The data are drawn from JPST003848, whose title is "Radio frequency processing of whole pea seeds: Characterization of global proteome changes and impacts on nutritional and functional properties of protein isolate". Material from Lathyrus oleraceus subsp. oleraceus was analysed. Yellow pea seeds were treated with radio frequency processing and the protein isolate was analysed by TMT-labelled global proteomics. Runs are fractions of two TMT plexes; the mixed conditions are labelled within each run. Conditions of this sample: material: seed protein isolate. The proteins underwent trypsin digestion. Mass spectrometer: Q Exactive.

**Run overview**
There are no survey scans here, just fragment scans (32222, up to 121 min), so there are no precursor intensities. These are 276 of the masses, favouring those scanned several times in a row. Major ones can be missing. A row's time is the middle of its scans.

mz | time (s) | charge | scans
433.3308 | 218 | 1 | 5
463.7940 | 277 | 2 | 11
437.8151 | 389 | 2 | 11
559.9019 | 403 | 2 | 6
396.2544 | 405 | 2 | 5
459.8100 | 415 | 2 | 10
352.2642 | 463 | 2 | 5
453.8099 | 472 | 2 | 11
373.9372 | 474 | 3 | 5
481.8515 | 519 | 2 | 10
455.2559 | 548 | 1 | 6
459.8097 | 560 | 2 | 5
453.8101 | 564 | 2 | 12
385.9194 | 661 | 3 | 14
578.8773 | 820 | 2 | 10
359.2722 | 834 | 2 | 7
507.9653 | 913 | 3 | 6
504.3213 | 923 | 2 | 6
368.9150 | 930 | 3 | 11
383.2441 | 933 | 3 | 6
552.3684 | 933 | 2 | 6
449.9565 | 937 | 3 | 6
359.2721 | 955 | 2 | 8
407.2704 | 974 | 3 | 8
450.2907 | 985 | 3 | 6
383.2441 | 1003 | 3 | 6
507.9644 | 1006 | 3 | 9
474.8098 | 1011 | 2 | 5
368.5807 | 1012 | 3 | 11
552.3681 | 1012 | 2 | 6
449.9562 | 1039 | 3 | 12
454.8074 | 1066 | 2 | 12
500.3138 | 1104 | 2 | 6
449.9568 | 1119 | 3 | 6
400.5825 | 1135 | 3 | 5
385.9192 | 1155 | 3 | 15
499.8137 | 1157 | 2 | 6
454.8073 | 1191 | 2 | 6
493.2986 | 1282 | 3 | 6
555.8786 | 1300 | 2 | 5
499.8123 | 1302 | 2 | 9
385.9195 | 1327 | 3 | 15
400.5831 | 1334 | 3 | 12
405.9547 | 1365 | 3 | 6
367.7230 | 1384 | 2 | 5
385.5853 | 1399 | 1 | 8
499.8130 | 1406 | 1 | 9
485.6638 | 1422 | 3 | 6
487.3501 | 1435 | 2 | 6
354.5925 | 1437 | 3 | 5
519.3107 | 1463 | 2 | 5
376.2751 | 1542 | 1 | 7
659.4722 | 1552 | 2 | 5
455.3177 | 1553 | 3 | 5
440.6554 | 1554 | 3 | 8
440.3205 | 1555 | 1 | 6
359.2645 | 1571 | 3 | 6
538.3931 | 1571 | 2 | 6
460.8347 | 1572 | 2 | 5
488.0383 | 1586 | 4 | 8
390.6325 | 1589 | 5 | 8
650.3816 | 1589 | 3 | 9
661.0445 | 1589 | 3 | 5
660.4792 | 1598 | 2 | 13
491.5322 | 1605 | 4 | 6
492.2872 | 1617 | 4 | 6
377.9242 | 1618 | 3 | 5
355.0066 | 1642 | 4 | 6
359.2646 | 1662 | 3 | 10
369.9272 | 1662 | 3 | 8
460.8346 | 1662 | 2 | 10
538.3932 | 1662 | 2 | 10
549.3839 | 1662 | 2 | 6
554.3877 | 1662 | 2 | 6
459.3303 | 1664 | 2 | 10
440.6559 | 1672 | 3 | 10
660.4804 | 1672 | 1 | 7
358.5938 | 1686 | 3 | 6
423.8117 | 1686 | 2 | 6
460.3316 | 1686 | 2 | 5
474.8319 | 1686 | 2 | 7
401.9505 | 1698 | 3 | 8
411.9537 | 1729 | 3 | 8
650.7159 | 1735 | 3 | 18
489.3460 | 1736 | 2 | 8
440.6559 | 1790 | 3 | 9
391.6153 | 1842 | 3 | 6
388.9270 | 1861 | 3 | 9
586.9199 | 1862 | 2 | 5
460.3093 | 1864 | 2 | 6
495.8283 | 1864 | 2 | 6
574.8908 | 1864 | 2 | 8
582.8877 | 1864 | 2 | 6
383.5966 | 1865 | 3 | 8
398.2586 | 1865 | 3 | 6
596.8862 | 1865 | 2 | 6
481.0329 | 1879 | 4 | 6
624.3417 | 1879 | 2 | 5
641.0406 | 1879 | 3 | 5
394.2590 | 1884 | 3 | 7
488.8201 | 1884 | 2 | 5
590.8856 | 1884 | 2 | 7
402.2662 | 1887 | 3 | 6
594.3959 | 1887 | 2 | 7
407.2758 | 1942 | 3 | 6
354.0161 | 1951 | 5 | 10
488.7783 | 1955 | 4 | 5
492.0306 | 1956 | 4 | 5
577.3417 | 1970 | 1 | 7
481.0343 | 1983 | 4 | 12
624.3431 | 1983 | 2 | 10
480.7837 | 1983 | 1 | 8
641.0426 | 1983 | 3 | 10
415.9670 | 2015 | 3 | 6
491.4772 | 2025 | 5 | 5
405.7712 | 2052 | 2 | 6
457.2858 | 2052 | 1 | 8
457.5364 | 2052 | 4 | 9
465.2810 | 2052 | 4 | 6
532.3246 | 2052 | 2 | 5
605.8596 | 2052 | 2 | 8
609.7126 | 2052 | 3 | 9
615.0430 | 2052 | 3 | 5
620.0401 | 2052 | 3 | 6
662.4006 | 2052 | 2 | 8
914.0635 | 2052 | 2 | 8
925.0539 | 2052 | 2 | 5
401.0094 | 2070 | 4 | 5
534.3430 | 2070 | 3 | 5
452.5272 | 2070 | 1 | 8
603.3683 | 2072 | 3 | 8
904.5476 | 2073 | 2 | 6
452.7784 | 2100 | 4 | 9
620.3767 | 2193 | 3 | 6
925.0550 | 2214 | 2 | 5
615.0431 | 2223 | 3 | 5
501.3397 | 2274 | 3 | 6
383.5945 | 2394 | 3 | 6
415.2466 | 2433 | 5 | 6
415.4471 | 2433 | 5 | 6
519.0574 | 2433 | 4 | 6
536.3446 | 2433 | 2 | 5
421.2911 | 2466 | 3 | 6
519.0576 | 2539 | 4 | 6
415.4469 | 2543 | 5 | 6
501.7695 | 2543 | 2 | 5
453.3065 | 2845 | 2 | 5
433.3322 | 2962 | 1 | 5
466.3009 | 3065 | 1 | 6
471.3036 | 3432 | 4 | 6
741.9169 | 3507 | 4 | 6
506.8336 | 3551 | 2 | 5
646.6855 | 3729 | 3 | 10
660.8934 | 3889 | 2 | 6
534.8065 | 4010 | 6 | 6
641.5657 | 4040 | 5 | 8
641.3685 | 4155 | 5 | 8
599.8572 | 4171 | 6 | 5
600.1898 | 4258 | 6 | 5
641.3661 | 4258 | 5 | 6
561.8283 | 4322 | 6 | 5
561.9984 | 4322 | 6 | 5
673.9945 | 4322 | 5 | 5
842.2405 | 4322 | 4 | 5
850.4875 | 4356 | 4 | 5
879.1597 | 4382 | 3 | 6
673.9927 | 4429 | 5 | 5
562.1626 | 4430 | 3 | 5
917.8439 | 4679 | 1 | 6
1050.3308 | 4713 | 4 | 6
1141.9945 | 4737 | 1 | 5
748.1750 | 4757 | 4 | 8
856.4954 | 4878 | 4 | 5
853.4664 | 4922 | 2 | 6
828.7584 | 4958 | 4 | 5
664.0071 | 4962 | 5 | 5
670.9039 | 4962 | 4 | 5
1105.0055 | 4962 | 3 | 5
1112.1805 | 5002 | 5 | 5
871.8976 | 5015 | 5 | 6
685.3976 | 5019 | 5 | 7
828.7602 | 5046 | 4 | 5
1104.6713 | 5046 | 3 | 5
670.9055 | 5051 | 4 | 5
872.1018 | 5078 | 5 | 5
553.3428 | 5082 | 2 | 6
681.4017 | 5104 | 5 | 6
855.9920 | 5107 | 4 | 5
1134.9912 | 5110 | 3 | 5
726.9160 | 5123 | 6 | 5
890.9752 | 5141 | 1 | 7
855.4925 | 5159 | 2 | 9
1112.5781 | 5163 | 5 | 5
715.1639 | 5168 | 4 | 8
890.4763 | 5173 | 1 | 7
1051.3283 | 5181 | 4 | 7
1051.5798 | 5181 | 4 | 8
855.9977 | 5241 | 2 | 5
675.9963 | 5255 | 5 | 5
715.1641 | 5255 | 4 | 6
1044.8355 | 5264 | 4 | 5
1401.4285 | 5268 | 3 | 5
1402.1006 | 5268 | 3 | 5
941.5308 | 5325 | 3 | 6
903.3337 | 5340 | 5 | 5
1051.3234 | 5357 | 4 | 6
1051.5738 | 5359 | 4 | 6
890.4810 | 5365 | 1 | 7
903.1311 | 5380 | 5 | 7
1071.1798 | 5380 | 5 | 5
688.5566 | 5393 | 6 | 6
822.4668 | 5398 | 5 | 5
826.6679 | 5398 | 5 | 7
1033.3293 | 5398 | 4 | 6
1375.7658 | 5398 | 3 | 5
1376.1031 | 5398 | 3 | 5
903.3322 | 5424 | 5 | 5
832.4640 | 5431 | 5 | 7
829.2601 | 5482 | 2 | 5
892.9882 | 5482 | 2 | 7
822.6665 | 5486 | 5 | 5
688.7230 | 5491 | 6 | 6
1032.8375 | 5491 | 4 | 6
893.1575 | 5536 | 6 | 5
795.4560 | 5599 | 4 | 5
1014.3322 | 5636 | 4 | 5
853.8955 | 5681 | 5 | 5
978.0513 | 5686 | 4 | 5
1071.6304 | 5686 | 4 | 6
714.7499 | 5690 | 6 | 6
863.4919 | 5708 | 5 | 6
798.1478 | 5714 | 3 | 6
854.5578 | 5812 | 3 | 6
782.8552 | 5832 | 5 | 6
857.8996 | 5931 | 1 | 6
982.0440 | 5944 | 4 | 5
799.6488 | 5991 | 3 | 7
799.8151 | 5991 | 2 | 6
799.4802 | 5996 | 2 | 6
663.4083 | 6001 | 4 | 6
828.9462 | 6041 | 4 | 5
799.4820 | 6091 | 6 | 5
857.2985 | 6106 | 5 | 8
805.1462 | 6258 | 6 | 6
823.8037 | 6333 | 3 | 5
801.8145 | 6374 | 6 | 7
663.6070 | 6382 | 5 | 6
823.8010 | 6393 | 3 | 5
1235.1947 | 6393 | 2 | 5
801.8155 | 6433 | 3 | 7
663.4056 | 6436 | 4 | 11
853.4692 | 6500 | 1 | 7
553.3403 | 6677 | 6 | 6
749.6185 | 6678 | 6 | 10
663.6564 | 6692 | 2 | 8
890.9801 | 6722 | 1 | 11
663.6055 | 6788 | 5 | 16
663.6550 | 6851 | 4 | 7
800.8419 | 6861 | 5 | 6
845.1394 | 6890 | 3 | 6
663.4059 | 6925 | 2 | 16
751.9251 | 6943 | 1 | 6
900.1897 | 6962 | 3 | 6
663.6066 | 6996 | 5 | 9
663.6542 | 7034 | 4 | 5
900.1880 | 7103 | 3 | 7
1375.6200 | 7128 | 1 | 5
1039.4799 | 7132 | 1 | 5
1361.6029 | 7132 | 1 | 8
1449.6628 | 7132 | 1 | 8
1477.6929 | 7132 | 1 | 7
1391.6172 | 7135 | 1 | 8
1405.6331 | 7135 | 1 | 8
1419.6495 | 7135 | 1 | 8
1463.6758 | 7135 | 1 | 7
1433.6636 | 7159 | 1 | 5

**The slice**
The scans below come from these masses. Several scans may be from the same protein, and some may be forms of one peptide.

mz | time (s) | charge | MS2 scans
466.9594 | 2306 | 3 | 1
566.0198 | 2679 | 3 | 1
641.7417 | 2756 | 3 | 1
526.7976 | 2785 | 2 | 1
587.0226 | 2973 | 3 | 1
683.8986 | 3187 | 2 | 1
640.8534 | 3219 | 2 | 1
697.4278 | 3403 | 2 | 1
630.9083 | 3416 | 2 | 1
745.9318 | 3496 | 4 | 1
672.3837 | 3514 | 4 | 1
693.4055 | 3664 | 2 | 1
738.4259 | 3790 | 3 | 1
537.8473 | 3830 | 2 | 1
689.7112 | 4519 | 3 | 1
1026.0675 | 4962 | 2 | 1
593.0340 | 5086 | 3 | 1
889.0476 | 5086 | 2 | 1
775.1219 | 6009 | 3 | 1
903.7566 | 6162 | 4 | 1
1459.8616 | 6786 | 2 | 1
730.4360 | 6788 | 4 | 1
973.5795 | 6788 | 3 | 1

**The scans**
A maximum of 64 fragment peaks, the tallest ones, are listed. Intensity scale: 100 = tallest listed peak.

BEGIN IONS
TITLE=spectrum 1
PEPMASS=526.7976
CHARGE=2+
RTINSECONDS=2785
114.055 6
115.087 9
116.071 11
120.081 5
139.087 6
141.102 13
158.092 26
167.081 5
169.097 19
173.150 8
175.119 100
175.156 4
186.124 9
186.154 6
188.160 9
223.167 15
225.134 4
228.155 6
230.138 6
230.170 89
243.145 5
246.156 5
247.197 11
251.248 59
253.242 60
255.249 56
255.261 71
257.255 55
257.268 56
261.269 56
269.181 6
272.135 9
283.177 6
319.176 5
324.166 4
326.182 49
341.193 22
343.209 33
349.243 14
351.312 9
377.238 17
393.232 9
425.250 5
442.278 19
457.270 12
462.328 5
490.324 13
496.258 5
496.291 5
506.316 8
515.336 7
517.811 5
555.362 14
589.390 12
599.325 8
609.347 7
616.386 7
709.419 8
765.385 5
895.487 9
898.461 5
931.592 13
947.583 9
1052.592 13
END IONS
Fragment annotation: 175.119 is y1 +R; 515.336 is b3 +[+229.1629]-ITA; 616.386 is b4 +T; 765.385 is b5 +C[+45.9877]; 158.092 is y1-NH3; 230.170 is intact tag
Call: [+229.1629]-ITATC[+45.9877]IR - 90%
From: aspartate-semialdehyde dehydrogenase (KIW84_070154, A0A9D4VFF3)

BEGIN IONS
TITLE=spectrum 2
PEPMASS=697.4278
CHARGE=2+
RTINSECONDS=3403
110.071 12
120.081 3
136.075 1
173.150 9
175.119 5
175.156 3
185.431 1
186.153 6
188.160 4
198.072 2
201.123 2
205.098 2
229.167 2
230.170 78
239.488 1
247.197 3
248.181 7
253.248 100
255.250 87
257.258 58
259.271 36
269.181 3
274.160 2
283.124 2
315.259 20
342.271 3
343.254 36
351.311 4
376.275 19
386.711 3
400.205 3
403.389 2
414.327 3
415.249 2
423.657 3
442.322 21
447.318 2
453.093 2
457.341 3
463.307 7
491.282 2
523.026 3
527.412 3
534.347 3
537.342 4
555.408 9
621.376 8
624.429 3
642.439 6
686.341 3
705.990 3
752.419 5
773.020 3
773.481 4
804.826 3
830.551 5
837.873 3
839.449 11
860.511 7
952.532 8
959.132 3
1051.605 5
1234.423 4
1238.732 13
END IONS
Fragment annotation: 376.275 is y1 +K(tmt); 463.307 is y2 +S; 534.347 is y3 +A; 621.376 is y4 +S; 752.419 is y5 +M; 839.449 is y6 +S; 952.532 is y7 +L; 1051.605 is y8 +V; 343.254 is b1 +(tmt)-L; 442.322 is b2 +V; 555.408 is b3 +L; 642.439 is b4 +S; 773.481 is b5 +M; 860.511 is b6 +S; 624.429 is b4-H2O; 315.259 is a1; 414.327 is a2; 527.412 is a3; 230.170 is intact tag
Call: (tmt)-LVLSMSASK(tmt) - 99%
From: quinol--cytochrome-c reductase (KIW84_033120, A0A9D4XW23)

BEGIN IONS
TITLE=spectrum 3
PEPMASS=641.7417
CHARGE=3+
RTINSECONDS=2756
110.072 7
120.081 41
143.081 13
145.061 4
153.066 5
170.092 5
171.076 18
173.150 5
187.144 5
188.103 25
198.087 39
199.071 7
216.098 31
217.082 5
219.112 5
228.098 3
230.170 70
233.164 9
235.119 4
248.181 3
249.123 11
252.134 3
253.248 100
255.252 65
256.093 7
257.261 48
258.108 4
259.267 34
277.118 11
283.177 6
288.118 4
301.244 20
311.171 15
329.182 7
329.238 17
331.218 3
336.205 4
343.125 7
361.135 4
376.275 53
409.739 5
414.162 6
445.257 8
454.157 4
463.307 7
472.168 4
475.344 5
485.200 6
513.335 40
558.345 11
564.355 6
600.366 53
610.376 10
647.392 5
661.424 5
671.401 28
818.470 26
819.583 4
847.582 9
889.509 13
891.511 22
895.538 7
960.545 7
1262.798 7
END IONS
Fragment annotation: 376.275 is y1 +K(tmt); 475.344 is y2 +V; 661.424 is y3 +W; 895.538 is y5 +PH; 331.218 is b1 +(tmt)-T; 558.345 is b3 +VQ; 1262.798 is b7; 110.072 is imm. H; 230.170 is intact tag
Call: (tmt)-TVQLK(tmt)PHWVK(tmt) - 90%
From: Hsp70-Hsp90 organizing protein 2 (KIW84_025240, A0A9D4YIN8)

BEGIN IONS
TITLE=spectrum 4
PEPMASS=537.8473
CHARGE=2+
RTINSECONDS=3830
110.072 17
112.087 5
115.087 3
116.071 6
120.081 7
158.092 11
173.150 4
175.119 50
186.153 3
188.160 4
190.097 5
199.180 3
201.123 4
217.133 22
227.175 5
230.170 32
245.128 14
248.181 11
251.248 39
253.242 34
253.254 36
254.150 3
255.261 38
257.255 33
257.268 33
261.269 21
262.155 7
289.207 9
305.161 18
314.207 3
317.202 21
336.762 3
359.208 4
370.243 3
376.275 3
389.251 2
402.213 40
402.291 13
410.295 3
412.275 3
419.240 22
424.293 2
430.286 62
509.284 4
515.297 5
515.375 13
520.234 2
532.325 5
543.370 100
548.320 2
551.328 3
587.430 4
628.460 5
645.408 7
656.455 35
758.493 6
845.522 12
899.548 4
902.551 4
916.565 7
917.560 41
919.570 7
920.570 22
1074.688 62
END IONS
Fragment annotation: 175.119 is y1 +R; 419.240 is y3 +PF; 532.325 is y4 +I; 645.408 is y5 +L; 758.493 is y6 +L; 317.202 is b1 +(tmt)-S; 430.286 is b2 +L; 543.370 is b3 +L; 656.455 is b4 +I; 158.092 is y1-NH3; 305.161 is y2-NH3; 402.213 is y3-NH3; 515.297 is y4-NH3; 412.275 is b2-H2O; 289.207 is a1; 402.291 is a2; 515.375 is a3; 628.460 is a4; 1074.688 is parent; 199.180 is internal LL-CO; 217.133 is internal PF-CO; 227.175 is internal LL; 245.128 is internal PF; 112.087 is imm. R-NH3; 120.081 is imm. F; 230.170 is intact tag
Call: (tmt)-SLLIPFR - 98%
From: Glutamate dehydrogenase (KIW84_032986, A0A9D4XVG4)

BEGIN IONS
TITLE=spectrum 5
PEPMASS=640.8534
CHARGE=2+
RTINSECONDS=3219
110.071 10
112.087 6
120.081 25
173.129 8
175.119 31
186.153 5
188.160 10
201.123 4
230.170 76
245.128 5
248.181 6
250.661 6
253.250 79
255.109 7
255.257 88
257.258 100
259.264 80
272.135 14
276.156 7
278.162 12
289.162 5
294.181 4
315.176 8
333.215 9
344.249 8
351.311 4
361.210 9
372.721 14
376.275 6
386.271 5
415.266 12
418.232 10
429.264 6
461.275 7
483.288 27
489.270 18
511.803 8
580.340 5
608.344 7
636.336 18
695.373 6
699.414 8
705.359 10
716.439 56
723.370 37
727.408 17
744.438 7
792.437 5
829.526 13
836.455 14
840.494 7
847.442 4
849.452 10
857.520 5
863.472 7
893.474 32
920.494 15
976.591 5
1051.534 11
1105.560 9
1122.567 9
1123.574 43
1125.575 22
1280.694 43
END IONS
Fragment annotation: 175.119 is y1 +R; 289.162 is y2 +N; 792.437 is y7; 863.472 is y8 +A; 920.494 is y9 +G; 361.210 is b1 +(tmt)-M; 418.232 is b2 +G; 489.270 is b3 +A; 636.336 is b4 +F; 723.370 is b5 +S; 836.455 is b6 +L; 893.474 is b7 +G; 272.135 is y2-NH3; 705.359 is b5-H2O; 333.215 is a1; 461.275 is a3; 608.344 is a4; 695.373 is a5; 1280.694 is parent; 112.087 is imm. R-NH3; 120.081 is imm. F; 230.170 is intact tag
Call: (tmt)-MGAFSLGVNR - 99%
From: Glutamate dehydrogenase (KIW84_032986, A0A9D4XVG4)

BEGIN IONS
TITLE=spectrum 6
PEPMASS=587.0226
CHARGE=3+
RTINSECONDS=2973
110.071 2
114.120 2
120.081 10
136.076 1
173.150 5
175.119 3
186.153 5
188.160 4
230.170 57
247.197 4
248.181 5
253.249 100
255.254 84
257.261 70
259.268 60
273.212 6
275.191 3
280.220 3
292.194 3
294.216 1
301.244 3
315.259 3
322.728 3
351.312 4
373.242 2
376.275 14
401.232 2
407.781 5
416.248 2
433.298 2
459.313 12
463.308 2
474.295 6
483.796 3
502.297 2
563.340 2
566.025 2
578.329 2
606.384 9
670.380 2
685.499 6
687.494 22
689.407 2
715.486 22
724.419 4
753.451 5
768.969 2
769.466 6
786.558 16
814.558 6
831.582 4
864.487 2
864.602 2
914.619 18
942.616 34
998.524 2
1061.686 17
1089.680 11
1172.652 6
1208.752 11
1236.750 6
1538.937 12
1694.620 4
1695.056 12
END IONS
Fragment annotation: 376.275 is y1 +K(tmt); 670.380 is y3 +FM(ox); 294.216 is b1^2 +(tmt)-K(tmt); 322.728 is b2^2 +G; 715.486 is b3 +A; 814.558 is b4 +V; 407.781 is b4^2; 942.616 is b5 +Q; 1089.680 is b6 +F; 1236.750 is b7 +F; 459.313 is y2-CH4SO; 606.384 is y3-CH4SO; 753.451 is y4-CH4SO; 687.494 is a3; 786.558 is a4; 914.619 is a5; 1061.686 is a6; 1208.752 is a7; 120.081 is imm. F; 230.170 is intact tag
Call: (tmt)-K(tmt)GAVQFFM(ox)K(tmt) - 99%
From: Hsp70-Hsp90 organizing protein 2 (KIW84_025240, A0A9D4YIN8)

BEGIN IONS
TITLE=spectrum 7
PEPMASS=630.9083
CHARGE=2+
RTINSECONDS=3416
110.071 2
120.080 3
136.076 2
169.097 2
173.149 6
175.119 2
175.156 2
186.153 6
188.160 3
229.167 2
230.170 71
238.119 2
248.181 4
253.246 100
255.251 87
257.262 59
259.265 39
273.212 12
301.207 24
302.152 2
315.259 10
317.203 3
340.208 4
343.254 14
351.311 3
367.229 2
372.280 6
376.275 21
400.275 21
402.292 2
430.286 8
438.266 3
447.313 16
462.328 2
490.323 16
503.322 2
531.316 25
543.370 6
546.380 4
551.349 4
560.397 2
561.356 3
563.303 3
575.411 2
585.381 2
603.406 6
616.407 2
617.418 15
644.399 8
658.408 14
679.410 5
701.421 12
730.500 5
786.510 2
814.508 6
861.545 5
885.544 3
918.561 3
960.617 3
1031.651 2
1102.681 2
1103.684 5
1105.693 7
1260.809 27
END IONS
Fragment annotation: 376.275 is y1 +K(tmt); 447.313 is y2 +A; 560.397 is y3 +L; 617.418 is y4 +G; 730.500 is y5 +I; 861.545 is y6 +M; 960.617 is y7 +V; 301.207 is b1 +(tmt)-A; 400.275 is b2 +V; 531.316 is b3 +M; 644.399 is b4 +I; 701.421 is b5 +G; 814.508 is b6 +L; 885.544 is b7 +A; 430.286 is y2-NH3; 543.370 is y3-NH3; 273.212 is a1; 372.280 is a2; 503.322 is a3; 616.407 is a4; 786.510 is a6; 1260.809 is parent; 302.152 is internal MIG; 230.170 is intact tag
Call: (tmt)-AVMIGLAK(tmt) - 99%
From: Enoyl reductase (ER) domain-containing protein (KIW84_071086, A0A9D4ZVF1)

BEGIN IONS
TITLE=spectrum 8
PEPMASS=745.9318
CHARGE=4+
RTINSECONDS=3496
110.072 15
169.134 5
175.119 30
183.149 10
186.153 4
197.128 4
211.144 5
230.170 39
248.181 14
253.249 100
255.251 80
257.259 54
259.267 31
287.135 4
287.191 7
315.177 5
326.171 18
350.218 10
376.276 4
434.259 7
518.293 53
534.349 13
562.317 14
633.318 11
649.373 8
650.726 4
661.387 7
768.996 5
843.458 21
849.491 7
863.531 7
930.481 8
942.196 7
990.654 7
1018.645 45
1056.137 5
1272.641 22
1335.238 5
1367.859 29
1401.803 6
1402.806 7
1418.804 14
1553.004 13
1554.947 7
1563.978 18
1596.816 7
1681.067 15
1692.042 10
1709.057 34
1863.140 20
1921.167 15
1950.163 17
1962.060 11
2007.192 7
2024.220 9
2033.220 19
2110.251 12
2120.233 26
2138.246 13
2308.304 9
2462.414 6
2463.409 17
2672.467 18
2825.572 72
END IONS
Fragment annotation: 175.119 is y1 +R; 518.293 is y4 +LTE; 633.318 is y5 +D; 843.458 is y7 +PL; 930.481 is y8 +S; 1272.641 is y12; 1596.816 is y15 +PVQ; 287.191 is b1 +(tmt)-G; 434.259 is b2 +F; 562.317 is b3 +Q; 661.387 is b4 +V; 1018.645 is b5 +K(tmt); 1709.057 is b11; 1863.140 is b13 +PG; 1950.163 is b14 +S; 650.726 is b14^3; 2138.246 is b16 +TS; 2463.409 is b19 +PLD; 287.135 is y2-NH3; 1367.859 is b8-NH3; 1563.978 is b10-NH3; 1692.042 is b11-NH3; 2033.220 is b15-H2O; 2120.233 is b16-H2O; 990.654 is a5; 1681.067 is a11; 2110.251 is a16; 326.171 is internal PLD; 230.170 is intact tag
Call: (tmt)-GFQVK(tmt)PLRPVQPGSTSPLDLTER - 99%
From: phosphoribosylformylglycinamidine synthase (KIW84_070666, A0A9D4VG90)

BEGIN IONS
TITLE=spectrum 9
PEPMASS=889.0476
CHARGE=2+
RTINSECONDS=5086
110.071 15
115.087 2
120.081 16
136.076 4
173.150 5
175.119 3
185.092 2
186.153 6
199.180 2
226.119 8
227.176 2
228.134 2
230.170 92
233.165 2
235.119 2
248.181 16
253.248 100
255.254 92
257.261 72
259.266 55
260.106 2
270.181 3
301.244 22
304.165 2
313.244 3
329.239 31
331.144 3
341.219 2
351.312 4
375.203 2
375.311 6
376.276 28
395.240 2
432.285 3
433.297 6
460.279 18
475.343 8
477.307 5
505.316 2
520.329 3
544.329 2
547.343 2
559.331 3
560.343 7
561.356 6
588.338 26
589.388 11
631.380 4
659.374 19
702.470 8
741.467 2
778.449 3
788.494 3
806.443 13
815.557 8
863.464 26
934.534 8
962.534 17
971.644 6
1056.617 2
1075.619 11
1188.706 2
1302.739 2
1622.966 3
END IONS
Fragment annotation: 376.276 is y1 +K(tmt); 475.343 is y2 +V; 589.388 is y3 +N; 702.470 is y4 +L; 815.557 is y5 +L; 971.644 is y7 +GV; 329.239 is b1 +(tmt)-V; 460.279 is b2 +M; 588.338 is b3 +Q; 659.374 is b4 +A; 806.443 is b5 +F; 863.464 is b6 +G; 962.534 is b7 +V; 1075.619 is b8 +L; 1188.706 is b9 +L; 1302.739 is b10 +N; 301.244 is a1; 432.285 is a2; 560.343 is a3; 631.380 is a4; 778.449 is a5; 934.534 is a7; 270.181 is internal GVL; 304.165 is internal FGV; 331.144 is internal MQA; 341.219 is internal LLN; 375.203 is internal AFGV; 120.081 is imm. F; 230.170 is intact tag
Call: (tmt)-VMQAFGVLLNVK(tmt) - 99%
From: Hsp70-Hsp90 organizing protein 2 (KIW84_025240, A0A9D4YIN8)

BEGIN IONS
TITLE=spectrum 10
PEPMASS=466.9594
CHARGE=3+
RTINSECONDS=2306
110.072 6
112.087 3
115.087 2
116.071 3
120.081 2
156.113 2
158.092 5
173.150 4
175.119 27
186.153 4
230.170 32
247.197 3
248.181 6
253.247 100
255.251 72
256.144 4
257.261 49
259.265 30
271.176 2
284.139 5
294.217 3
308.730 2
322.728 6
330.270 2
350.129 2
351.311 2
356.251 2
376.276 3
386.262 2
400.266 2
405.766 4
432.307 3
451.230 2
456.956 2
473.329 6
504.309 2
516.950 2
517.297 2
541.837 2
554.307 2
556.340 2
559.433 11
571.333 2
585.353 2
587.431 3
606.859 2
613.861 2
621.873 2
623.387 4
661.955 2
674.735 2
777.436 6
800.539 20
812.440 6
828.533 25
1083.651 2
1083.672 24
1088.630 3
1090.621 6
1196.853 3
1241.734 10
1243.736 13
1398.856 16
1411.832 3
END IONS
Fragment annotation: 175.119 is y1 +R; 571.333 is y4 +PWL; 812.440 is y7 +GPS; 587.431 is b1 +(tmt)-K(tmt); 294.217 is b1^2; 322.728 is b2^2 +G; 828.533 is b4 +PS; 556.340 is b6^2 +PW; 158.092 is y1-NH3; 271.176 is y2-NH3; 554.307 is y4-NH3; 405.766 is b4-H2O^2; 559.433 is a1; 800.539 is a4; 1398.856 is parent; 112.087 is imm. R-NH3; 230.170 is intact tag
Call: (tmt)-K(tmt)GPSPWLR - 95%
From: phosphoribosylformylglycinamidine synthase (KIW84_070666, A0A9D4VG90)

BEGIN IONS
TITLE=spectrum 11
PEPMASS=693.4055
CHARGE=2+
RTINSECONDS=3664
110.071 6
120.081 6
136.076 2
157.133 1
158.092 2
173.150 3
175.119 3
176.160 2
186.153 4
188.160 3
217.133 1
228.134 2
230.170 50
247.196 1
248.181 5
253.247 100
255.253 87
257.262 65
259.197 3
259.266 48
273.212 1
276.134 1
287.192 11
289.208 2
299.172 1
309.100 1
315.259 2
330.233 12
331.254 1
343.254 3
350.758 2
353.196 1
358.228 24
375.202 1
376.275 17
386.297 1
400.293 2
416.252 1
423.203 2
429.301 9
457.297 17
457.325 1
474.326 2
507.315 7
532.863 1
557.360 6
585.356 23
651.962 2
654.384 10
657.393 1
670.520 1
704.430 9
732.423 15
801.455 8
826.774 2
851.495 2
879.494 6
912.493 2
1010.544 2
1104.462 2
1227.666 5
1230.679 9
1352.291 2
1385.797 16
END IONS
Fragment annotation: 376.275 is y1 +K(tmt); 507.315 is y2 +M; 654.384 is y3 +F; 801.455 is y4 +F; 287.192 is b1 +(tmt)-G; 358.228 is b2 +A; 457.297 is b3 +V; 585.356 is b4 +Q; 732.423 is b5 +F; 879.494 is b6 +F; 259.197 is a1; 330.233 is a2; 429.301 is a3; 557.360 is a4; 704.430 is a5; 851.495 is a6; 1385.797 is parent; 299.172 is internal AVQ; 375.202 is internal VQF; 423.203 is internal QFF; 120.081 is imm. F; 230.170 is intact tag
Call: (tmt)-GAVQFFMK(tmt) - 99%
From: Hsp70-Hsp90 organizing protein 2 (KIW84_025240, A0A9D4YIN8)

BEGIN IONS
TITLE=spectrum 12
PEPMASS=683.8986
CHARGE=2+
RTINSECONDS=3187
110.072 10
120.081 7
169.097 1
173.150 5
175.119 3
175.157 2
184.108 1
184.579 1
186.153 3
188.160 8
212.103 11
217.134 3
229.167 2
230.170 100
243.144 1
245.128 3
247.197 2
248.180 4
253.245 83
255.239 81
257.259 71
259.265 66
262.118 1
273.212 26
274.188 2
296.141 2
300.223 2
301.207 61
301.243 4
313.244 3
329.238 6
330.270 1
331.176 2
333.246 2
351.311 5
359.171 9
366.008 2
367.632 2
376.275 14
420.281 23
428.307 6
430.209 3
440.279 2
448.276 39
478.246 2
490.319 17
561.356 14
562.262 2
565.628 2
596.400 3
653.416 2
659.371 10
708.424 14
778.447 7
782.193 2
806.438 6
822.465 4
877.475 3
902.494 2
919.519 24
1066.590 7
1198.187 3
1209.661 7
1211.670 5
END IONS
Fragment annotation: 376.275 is y1 +K(tmt); 490.319 is y2 +N; 561.356 is y3 +A; 708.424 is y4 +F; 822.465 is y5 +N; 919.519 is y6 +P; 1066.590 is y7 +F; 301.207 is b1 +(tmt)-A; 448.276 is b2 +F; 659.371 is b4 +PN; 806.438 is b5 +F; 877.475 is b6 +A; 902.494 is y6-NH3; 273.212 is a1; 420.281 is a2; 778.447 is a5; 359.171 is internal FPN; 430.209 is internal PNFA; 120.081 is imm. F; 230.170 is intact tag
Call: (tmt)-AFPNFANK(tmt) - 99%
From: Endochitinase A2 (CHI2, P21226)

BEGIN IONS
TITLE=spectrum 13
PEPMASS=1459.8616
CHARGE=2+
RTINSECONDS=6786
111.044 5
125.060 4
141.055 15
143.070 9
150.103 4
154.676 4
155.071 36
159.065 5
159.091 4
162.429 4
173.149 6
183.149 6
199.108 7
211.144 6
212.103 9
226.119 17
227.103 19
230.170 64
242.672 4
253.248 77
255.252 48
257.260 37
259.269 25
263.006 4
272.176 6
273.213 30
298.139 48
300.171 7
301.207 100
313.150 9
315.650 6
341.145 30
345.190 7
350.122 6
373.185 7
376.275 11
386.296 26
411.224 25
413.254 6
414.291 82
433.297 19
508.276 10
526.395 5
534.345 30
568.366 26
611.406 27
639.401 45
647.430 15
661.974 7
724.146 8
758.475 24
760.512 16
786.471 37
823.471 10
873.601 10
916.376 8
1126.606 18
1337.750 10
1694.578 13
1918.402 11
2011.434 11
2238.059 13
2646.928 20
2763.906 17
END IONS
Fragment annotation: 376.275 is y1 +K(tmt); 433.297 is y2 +G; 534.345 is y3 +T; 647.430 is y4 +L; 760.512 is y5 +L; 873.601 is y6 +L; 301.207 is b1 +(tmt)-A; 414.291 is b2 +L; 568.366 is b4 +PG; 639.401 is b5 +A; 786.471 is b6 +F; 1126.606 is b10; 273.213 is a1; 386.296 is a2; 611.406 is a5; 758.475 is a6; 212.103 is internal PGG; 226.119 is internal PGA; 298.139 is internal PEA; 341.145 is internal PGGE; 373.185 is internal PGAF; 411.224 is internal LPEA; 413.254 is internal ILW; 508.276 is internal PLPEA; 159.091 is imm. W; 230.170 is intact tag
Call: (tmt)-ALPGAFPGGEPLPEAILWLLLTGK(tmt) - 99%
From: Citrate synthase (KIW84_013593, A0A9D5GYC5)

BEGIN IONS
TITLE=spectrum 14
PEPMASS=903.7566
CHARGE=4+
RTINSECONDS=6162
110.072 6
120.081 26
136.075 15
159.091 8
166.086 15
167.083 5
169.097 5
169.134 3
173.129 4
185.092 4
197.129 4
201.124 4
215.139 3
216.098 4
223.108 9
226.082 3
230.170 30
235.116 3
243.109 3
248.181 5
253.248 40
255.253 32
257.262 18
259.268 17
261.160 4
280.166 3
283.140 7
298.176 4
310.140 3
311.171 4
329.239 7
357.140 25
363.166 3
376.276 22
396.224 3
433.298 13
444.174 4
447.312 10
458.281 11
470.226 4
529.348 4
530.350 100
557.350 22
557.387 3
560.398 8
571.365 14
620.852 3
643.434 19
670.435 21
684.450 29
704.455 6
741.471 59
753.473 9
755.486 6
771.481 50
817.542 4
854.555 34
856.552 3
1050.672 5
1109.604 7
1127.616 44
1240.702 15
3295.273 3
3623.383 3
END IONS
Fragment annotation: 376.276 is y1 +K(tmt); 433.298 is y2 +G; 530.350 is y3 +P; 643.434 is y4 +I; 856.552 is y6 +NV; 329.239 is b1 +(tmt)-V; 458.281 is b2 +E; 571.365 is b3 +L; 684.450 is b4 +L; 771.481 is b5 +S; 1127.616 is b9; 1240.702 is b10 +L; 753.473 is b5-H2O; 1109.604 is b9-H2O; 167.083 is internal SP-H2O; 173.129 is internal LS-CO; 185.092 is internal SP; 197.129 is internal LT-H2O; 201.124 is internal LS; 215.139 is internal LT; 216.098 is internal TN; 261.160 is internal LF; 280.166 is internal LSP-H2O; 298.176 is internal LSP; 357.140 is internal PSGD; 363.166 is internal FTN; 470.226 is internal PSGDL; 120.081 is imm. F; 136.075 is imm. Y; 230.170 is intact tag
Call: (tmt)-VELLSPSGDLVSSVLTSSSGSYLFTNVIPGK(tmt) - 90%
From: Carbohydrate-binding-like fold protein (KIW84_030888, A0A9D4XPR4)

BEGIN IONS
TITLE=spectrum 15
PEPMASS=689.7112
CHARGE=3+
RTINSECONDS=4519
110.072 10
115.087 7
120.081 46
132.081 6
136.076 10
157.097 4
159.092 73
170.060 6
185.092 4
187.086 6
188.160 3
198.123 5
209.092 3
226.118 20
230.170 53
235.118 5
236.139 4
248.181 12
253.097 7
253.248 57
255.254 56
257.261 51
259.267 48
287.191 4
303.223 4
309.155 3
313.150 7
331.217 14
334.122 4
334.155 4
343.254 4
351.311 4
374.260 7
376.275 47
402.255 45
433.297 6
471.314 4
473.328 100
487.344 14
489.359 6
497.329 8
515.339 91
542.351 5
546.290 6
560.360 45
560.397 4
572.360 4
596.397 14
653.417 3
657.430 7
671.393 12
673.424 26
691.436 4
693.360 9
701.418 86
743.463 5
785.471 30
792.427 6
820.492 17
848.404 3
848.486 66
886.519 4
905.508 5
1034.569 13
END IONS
Fragment annotation: 376.275 is y1 +K(tmt); 473.328 is y2 +P; 560.360 is y3 +S; 785.471 is y5 +PQ; 886.519 is y6 +T; 331.217 is b1 +(tmt)-T; 402.255 is b2 +A; 515.339 is b3 +L; 701.418 is b4 +W; 848.486 is b5 +F; 1034.569 is b6 +W; 542.351 is y3-H2O; 671.393 is y4-NH3; 497.329 is b3-H2O; 303.223 is a1; 374.260 is a2; 487.344 is a3; 673.424 is a4; 820.492 is a5; 157.097 is internal SP-CO; 185.092 is internal SP; 198.123 is internal PQ-CO; 226.118 is internal PQ; 313.150 is internal PQS; 334.122 is internal WM(ox); 334.155 is internal WF; 120.081 is imm. F; 159.092 is imm. W; 230.170 is intact tag
Call: (tmt)-TALWFWM(ox)TPQSPK(tmt) - 99%
From: Endochitinase A2 (CHI2, P21226)

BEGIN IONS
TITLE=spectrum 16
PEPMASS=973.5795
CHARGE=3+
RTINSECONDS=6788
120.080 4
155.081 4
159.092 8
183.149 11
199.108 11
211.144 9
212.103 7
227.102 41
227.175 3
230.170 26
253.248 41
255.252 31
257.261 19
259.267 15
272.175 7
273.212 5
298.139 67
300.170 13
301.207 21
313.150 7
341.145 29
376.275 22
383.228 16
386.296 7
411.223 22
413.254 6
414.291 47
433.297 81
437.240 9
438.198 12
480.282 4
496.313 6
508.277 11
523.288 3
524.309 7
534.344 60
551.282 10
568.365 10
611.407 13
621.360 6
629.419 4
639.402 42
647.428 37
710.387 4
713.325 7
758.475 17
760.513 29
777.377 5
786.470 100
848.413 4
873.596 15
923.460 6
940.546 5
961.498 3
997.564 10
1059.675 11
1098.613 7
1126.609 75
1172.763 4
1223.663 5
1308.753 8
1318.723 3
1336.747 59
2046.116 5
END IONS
Same neutral mass as scan 13, in a different charge state and at about the same time. Shared peaks include that scan's b6, b10, y1, y2, y3, y4, y5 and y6.
Fragment annotation: 376.275 is y1 +K(tmt); 433.297 is y2 +G; 534.344 is y3 +T; 647.428 is y4 +L; 760.513 is y5 +L; 873.596 is y6 +L; 1059.675 is y7 +W; 1172.763 is y8 +L; 301.207 is b1 +(tmt)-A; 414.291 is b2 +L; 568.365 is b4 +PG; 639.402 is b5 +A; 786.470 is b6 +F; 940.546 is b8 +PG; 997.564 is b9 +G; 1126.609 is b10 +E; 1223.663 is b11 +P; 1336.747 is b12 +L; 2046.116 is b18; 629.419 is y4-H2O; 1318.723 is b12-H2O; 273.212 is a1; 386.296 is a2; 611.407 is a5; 758.475 is a6; 1098.613 is a10; 1308.753 is a12; 155.081 is internal PG; 183.149 is internal LP-CO; 199.108 is internal EP-CO; 211.144 is internal LP; 212.103 is internal PGG; 227.102 is internal EP; 227.175 is internal IL; 272.175 is internal LW-CO; 298.139 is internal PEA; 300.170 is internal LW; 341.145 is internal PGGE; 411.223 is internal LPEA; 413.254 is internal ILW; 437.240 is internal EPLP; 438.198 is internal PGGEP; 508.277 is internal PLPEA; 524.309 is internal PEAIL; 551.282 is internal PGGEPL; 621.360 is internal PLPEAI; 710.387 is internal PEAILW; 120.080 is imm. F; 159.092 is imm. W; 230.170 is intact tag
Call: (tmt)-ALPGAFPGGEPLPEAILWLLLTGK(tmt) - 99%
From: Citrate synthase (KIW84_013593, A0A9D5GYC5)

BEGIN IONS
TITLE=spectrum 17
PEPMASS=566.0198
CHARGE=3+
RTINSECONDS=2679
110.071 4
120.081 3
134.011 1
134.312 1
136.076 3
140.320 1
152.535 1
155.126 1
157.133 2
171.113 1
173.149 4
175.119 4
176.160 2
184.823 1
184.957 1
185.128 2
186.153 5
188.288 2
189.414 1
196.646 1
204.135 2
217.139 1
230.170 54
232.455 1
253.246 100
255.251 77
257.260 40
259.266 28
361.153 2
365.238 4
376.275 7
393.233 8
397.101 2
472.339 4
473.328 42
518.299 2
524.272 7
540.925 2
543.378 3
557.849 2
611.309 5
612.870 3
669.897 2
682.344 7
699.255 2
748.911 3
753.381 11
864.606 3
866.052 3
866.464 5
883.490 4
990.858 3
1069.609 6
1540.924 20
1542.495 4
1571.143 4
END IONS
Fragment annotation: 376.275 is y1 +K(tmt); 473.328 is y2 +P; 472.339 is y4^2 +LK(tmt); 543.378 is y6^2 +AA; 393.233 is b1 +(tmt)-Y; 524.272 is b2 +M; 611.309 is b3 +S; 682.344 is b4 +A; 753.381 is b5 +A; 866.464 is b6 +L; 365.238 is a1; 361.153 is internal MSAA; 136.076 is imm. Y; 230.170 is intact tag
Call: (tmt)-YMSAALK(tmt)PK(tmt) - 99%
From: phosphoribosylformylglycinamidine synthase (KIW84_070666, A0A9D4VG90)

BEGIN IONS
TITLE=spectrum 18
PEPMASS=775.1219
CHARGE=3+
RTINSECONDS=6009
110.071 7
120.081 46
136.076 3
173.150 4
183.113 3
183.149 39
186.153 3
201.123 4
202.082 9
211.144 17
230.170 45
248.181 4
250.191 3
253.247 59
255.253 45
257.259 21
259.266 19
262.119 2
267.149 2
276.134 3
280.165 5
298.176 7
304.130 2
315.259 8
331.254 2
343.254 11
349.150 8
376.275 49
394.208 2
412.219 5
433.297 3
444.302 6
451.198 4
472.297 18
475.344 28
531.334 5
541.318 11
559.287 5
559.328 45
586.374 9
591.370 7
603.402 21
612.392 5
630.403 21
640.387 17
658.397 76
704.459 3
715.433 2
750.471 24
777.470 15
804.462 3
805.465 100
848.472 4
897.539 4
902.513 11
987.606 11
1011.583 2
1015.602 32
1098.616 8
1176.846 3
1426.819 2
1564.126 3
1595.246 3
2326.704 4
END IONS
Fragment annotation: 376.275 is y1 +K(tmt); 475.344 is y2 +V; 603.402 is y3 +Q; 750.471 is y4 +F; 897.539 is y5 +F; 1011.583 is y6 +N; 1098.616 is y7 +S; 343.254 is b1 +(tmt)-I; 472.297 is b2 +E; 559.328 is b3 +S; 658.397 is b4 +V; 805.465 is b5 +F; 902.513 is b6 +P; 1015.602 is b7 +L; 1426.819 is b11; 586.374 is y3-NH3; 541.318 is b3-H2O; 640.387 is b4-H2O; 315.259 is a1; 444.302 is a2; 531.334 is a3; 630.403 is a4; 777.470 is a5; 987.606 is a7; 183.113 is internal IS-H2O; 183.149 is internal PL-CO; 201.123 is internal IS; 202.082 is internal SN; 211.144 is internal PL; 262.119 is internal NF; 276.134 is internal FQ; 280.165 is internal PIS-H2O; 298.176 is internal PIS; 349.150 is internal SNF; 412.219 is internal PISN; 559.287 is internal PISNF; 120.081 is imm. F; 230.170 is intact tag
Call: (tmt)-IESVFPLPISNFFQVK(tmt) - 99%
From: Carbohydrate-binding-like fold protein (KIW84_030888, A0A9D4XPR4)

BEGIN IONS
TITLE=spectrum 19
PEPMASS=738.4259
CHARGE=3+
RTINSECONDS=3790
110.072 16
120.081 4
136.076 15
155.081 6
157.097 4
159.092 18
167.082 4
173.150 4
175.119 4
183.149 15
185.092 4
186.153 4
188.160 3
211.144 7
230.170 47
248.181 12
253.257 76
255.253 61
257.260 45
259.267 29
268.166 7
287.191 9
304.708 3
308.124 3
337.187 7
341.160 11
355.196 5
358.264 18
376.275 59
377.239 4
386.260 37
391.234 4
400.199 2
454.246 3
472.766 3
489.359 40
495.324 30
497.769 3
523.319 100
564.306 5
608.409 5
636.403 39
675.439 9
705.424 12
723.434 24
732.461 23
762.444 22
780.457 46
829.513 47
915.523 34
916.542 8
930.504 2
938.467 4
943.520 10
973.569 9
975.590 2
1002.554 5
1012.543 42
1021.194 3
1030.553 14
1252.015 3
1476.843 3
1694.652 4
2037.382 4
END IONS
Fragment annotation: 376.275 is y1 +K(tmt); 489.359 is y2 +L; 675.439 is y3 +W; 732.461 is y4 +G; 829.513 is y5 +P; 916.542 is y6 +S; 973.569 is y7 +G; 287.191 is b1 +(tmt)-G; 386.260 is b2 +V; 523.319 is b3 +H; 636.403 is b4 +L; 723.434 is b5 +S; 780.457 is b6 +G; 943.520 is b7 +Y; 1030.553 is b8 +S; 564.306 is b9^2 +P; 705.424 is b5-H2O; 762.444 is b6-H2O; 1012.543 is b8-H2O; 358.264 is a2; 495.324 is a3; 608.409 is a4; 915.523 is a7; 1002.554 is a8; 155.081 is internal PG; 157.097 is internal SP-CO; 167.082 is internal SP-H2O; 183.149 is internal PL-CO; 185.092 is internal SP; 211.144 is internal PL; 268.166 is internal PLG; 308.124 is internal SGY; 341.160 is internal PGW; 355.196 is internal SPLG; 454.246 is internal PGWL; 110.072 is imm. H; 136.076 is imm. Y; 159.092 is imm. W; 230.170 is intact tag
Call: (tmt)-GVHLSGYSPLGSPGWLK(tmt) - 99%
From: NADPH-dependent aldo-keto reductase (KIW84_043342, A0A9D4XDK1)

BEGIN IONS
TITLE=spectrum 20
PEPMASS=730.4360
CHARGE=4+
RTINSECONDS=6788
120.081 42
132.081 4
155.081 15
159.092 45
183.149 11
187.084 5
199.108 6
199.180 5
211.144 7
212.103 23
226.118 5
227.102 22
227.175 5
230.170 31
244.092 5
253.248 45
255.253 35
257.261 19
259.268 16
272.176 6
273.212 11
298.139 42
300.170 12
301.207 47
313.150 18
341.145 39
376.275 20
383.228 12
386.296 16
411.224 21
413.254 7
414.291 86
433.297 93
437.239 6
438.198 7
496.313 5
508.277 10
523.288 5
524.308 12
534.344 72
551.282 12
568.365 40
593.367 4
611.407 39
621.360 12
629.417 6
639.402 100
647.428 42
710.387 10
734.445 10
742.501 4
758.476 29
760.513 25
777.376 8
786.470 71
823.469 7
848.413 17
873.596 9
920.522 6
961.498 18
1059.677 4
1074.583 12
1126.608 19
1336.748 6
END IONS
The same neutral mass as scan 16, in a different charge state and at about the same time. Shared peaks include that scan's b12, y1, y2, y3, y4, y5, y6 and y7.
Fragment annotation: 376.275 is y1 +K(tmt); 433.297 is y2 +G; 534.344 is y3 +T; 647.428 is y4 +L; 760.513 is y5 +L; 873.596 is y6 +L; 1059.677 is y7 +W; 301.207 is b1 +(tmt)-A; 414.291 is b2 +L; 568.365 is b4 +PG; 639.402 is b5 +A; 786.470 is b6 +F; 1126.608 is b10; 1336.748 is b12 +PL; 629.417 is y4-H2O; 742.501 is y5-H2O; 273.212 is a1; 386.296 is a2; 611.407 is a5; 758.476 is a6; 155.081 is internal PG; 183.149 is internal LP-CO; 199.108 is internal EP-CO; 199.180 is internal IL-CO; 211.144 is internal LP; 212.103 is internal PGG; 226.118 is internal PGA; 227.102 is internal EP; 227.175 is internal IL; 244.092 is internal GGE; 272.176 is internal LW-CO; 298.139 is internal PEA; 300.170 is internal LW; 341.145 is internal PGGE; 411.224 is internal LPEA; 413.254 is internal ILW; 437.239 is internal EPLP; 438.198 is internal PGGEP; 508.277 is internal PLPEA; 524.308 is internal PEAIL; 551.282 is internal PGGEPL; 621.360 is internal PLPEAI; 710.387 is internal PEAILW; 120.081 is imm. F; 159.092 is imm. W; 230.170 is intact tag
Call: (tmt)-ALPGAFPGGEPLPEAILWLLLTGK(tmt) - 99%
From: Citrate synthase (KIW84_013593, A0A9D5GYC5)

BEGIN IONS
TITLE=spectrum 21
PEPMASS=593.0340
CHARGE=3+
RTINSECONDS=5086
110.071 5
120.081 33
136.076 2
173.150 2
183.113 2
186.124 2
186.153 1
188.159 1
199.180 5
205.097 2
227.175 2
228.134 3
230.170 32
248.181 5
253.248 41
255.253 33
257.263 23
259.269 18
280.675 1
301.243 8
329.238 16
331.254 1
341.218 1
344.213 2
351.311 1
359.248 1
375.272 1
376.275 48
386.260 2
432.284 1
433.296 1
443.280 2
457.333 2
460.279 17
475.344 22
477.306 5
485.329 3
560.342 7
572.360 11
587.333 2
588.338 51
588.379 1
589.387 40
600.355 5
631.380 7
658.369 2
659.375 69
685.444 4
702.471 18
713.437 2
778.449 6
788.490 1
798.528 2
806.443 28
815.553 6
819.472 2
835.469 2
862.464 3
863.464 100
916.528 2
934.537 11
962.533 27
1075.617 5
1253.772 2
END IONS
Same neutral mass as scan 9, in a different charge state and at about the same time. Shared peaks include that scan's b6, b7, b8, y1, y2, y3, y4 and y5.
Fragment annotation: 376.275 is y1 +K(tmt); 475.344 is y2 +V; 589.387 is y3 +N; 702.471 is y4 +L; 815.553 is y5 +L; 329.238 is b1 +(tmt)-V; 460.279 is b2 +M; 588.338 is b3 +Q; 659.375 is b4 +A; 806.443 is b5 +F; 863.464 is b6 +G; 962.533 is b7 +V; 1075.617 is b8 +L; 359.248 is y1-NH3; 457.333 is y2-H2O; 572.360 is y3-NH3; 685.444 is y4-NH3; 798.528 is y5-NH3; 301.243 is a1; 432.284 is a2; 560.342 is a3; 631.380 is a4; 778.449 is a5; 835.469 is a6; 934.537 is a7; 199.180 is internal LL-CO; 205.097 is internal FG; 227.175 is internal LL; 228.134 is internal LN; 341.218 is internal LLN; 120.081 is imm. F; 230.170 is intact tag
Call: (tmt)-VMQAFGVLLNVK(tmt) - 99%
From: Hsp70-Hsp90 organizing protein 2 (KIW84_025240, A0A9D4YIN8)

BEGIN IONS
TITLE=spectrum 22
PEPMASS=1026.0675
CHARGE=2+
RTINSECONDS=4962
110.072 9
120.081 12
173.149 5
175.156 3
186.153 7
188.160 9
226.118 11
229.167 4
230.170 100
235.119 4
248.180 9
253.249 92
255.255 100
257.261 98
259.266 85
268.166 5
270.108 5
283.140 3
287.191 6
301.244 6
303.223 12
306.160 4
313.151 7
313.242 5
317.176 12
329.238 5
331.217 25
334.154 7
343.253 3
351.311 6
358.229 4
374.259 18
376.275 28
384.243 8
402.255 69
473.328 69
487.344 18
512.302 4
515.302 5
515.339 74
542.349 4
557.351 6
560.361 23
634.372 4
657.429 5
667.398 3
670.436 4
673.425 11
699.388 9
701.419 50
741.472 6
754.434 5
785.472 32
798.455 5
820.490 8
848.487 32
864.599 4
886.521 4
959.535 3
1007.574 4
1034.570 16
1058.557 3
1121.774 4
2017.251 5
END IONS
Against scan 15, this peptide measures about 15.99 Da lighter. Shared peaks include that scan's b4, b5, b6, y1, y2, y3, y5 and y6.
Fragment annotation: 376.275 is y1 +K(tmt); 473.328 is y2 +P; 560.361 is y3 +S; 785.472 is y5 +PQ; 886.521 is y6 +T; 331.217 is b1 +(tmt)-T; 402.255 is b2 +A; 515.339 is b3 +L; 701.419 is b4 +W; 848.487 is b5 +F; 1034.570 is b6 +W; 542.349 is y3-H2O; 384.243 is b2-H2O; 303.223 is a1; 374.259 is a2; 487.344 is a3; 673.425 is a4; 820.490 is a5; 226.118 is internal PQ; 306.160 is internal WF-CO; 313.151 is internal PQS; 334.154 is internal WF; 120.081 is imm. F; 230.170 is intact tag
Call: (tmt)-TALWFWMTPQSPK(tmt) - 99%
From: Endochitinase A2 (CHI2, P21226)

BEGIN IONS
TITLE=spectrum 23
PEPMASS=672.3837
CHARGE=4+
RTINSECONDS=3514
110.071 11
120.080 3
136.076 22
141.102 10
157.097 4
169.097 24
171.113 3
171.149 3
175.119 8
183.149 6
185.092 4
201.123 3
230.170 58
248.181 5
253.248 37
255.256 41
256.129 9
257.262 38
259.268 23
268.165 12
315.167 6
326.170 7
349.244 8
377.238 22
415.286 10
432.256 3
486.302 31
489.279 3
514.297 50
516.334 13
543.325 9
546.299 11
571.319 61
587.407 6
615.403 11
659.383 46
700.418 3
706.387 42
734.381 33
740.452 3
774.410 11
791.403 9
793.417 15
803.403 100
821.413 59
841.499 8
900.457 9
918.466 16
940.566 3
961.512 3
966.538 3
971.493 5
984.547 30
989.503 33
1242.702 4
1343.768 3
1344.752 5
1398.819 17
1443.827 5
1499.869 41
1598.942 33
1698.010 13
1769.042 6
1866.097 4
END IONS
Fragment annotation: 175.119 is y1 +R; 432.256 is y4 +SLG; 489.279 is y5 +G; 546.299 is y6 +G; 659.383 is y7 +L; 774.410 is y8 +D; 984.547 is y10 +PI; 1398.819 is y12 +GK(tmt); 1499.869 is y13 +T; 1598.942 is y14 +V; 1698.010 is y15 +V; 1769.042 is y16 +A; 1866.097 is y17 +P; 377.238 is b1 +(tmt)-F; 514.297 is b2 +H; 571.319 is b3 +G; 734.381 is b4 +Y; 821.413 is b5 +S; 918.466 is b6 +P; 989.503 is b7 +A; 966.538 is y10-H2O; 803.403 is b5-H2O; 900.457 is b6-H2O; 971.493 is b7-H2O; 349.244 is a1; 486.302 is a2; 543.325 is a3; 706.387 is a4; 793.417 is a5; 961.512 is a7; 141.102 is internal PA-CO; 157.097 is internal SP-CO; 169.097 is internal PA; 171.113 is internal AV; 185.092 is internal SP; 201.123 is internal VT; 256.129 is internal SPA; 268.165 is internal PAV; 315.167 is internal LGGS; 326.170 is internal PID; 415.286 is internal GK(tmt); 516.334 is internal TGK(tmt); 615.403 is internal VTGK(tmt); 110.071 is imm. H; 120.080 is imm. F; 136.076 is imm. Y; 230.170 is intact tag
Call: (tmt)-FHGYSPAVVTGK(tmt)PIDLGGSLGR - 99%
From: Glutamate dehydrogenase (KIW84_032986, A0A9D4XVG4)

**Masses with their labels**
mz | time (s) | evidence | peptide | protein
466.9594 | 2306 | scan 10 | (tmt)-K(tmt)GPSPWLR | phosphoribosylformylglycinamidine synthase (A0A9D4VG90)
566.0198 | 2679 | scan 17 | (tmt)-YMSAALK(tmt)PK(tmt) | phosphoribosylformylglycinamidine synthase (A0A9D4VG90)
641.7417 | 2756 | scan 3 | (tmt)-TVQLK(tmt)PHWVK(tmt) | Hsp70-Hsp90 organizing protein 2 (A0A9D4YIN8)
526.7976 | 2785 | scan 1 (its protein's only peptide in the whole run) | [+229.1629]-ITATC[+45.9877]IR | aspartate-semialdehyde dehydrogenase (A0A9D4VFF3) (rests on one peptide)
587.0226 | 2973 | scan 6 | (tmt)-K(tmt)GAVQFFM(ox)K(tmt) | Hsp70-Hsp90 organizing protein 2 (A0A9D4YIN8)
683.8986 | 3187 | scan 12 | (tmt)-AFPNFANK(tmt) | CHI2
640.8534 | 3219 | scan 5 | (tmt)-MGAFSLGVNR | Glutamate dehydrogenase (A0A9D4XVG4)
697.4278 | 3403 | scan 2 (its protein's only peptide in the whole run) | (tmt)-LVLSMSASK(tmt) | quinol--cytochrome-c reductase (A0A9D4XW23) (rests on one peptide)
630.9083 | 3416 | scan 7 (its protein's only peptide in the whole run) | (tmt)-AVMIGLAK(tmt) | Enoyl reductase (ER) domain-containing protein (A0A9D4ZVF1) (rests on one peptide)
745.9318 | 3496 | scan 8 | (tmt)-GFQVK(tmt)PLRPVQPGSTSPLDLTER | phosphoribosylformylglycinamidine synthase (A0A9D4VG90)
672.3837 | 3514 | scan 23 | (tmt)-FHGYSPAVVTGK(tmt)PIDLGGSLGR | Glutamate dehydrogenase (A0A9D4XVG4)
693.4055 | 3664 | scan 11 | (tmt)-GAVQFFMK(tmt) | Hsp70-Hsp90 organizing protein 2 (A0A9D4YIN8)
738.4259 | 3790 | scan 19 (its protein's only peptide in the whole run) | (tmt)-GVHLSGYSPLGSPGWLK(tmt) | NADPH-dependent aldo-keto reductase (A0A9D4XDK1) (rests on one peptide)
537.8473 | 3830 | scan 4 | (tmt)-SLLIPFR | Glutamate dehydrogenase (A0A9D4XVG4)
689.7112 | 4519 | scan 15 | (tmt)-TALWFWM(ox)TPQSPK(tmt) | CHI2
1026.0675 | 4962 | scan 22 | (tmt)-TALWFWMTPQSPK(tmt) | CHI2
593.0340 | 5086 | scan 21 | (tmt)-VMQAFGVLLNVK(tmt) | Hsp70-Hsp90 organizing protein 2 (A0A9D4YIN8)
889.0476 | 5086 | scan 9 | (tmt)-VMQAFGVLLNVK(tmt) | Hsp70-Hsp90 organizing protein 2 (A0A9D4YIN8)
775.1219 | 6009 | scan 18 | (tmt)-IESVFPLPISNFFQVK(tmt) | Carbohydrate-binding-like fold protein (A0A9D4XPR4)
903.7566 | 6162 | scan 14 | (tmt)-VELLSPSGDLVSSVLTSSSGSYLFTNVIPGK(tmt) | Carbohydrate-binding-like fold protein (A0A9D4XPR4)
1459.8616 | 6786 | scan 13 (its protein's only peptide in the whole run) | (tmt)-ALPGAFPGGEPLPEAILWLLLTGK(tmt) | Citrate synthase (A0A9D5GYC5) (rests on one peptide)
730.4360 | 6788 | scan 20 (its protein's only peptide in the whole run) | (tmt)-ALPGAFPGGEPLPEAILWLLLTGK(tmt) | Citrate synthase (A0A9D5GYC5) (rests on one peptide)
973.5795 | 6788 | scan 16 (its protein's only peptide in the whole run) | (tmt)-ALPGAFPGGEPLPEAILWLLLTGK(tmt) | Citrate synthase (A0A9D5GYC5) (rests on one peptide)

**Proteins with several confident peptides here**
- Scans 3, 6, 9, 11 and 21: 4 peptides of Hsp70-Hsp90 organizing protein 2 (KIW84_025240, A0A9D4YIN8). These scans cover residues 62-71, 183-194 and 465-473 of its 580 residues.
- Scans 4, 5 and 23: 3 peptides of Glutamate dehydrogenase (KIW84_032986, A0A9D4XVG4). These scans cover residues 27-33, 160-181 and 390-399 of its 411 residues.
- Scans 8, 10 and 17: 3 peptides of phosphoribosylformylglycinamidine synthase (KIW84_070666, A0A9D4VG90). These scans cover residues 365-387, 1134-1142 and 1393-1400 of its 1410 residues.
- Scans 12, 15 and 22: 2 peptides of Endochitinase A2 (CHI2, P21226). These scans cover residues 106-113 and 218-230 of its 324 residues.
- Scans 14 and 18: 2 peptides of Carbohydrate-binding-like fold protein (KIW84_030888, A0A9D4XPR4). These scans cover residues 154-184 and 1068-1083 of its 1194 residues.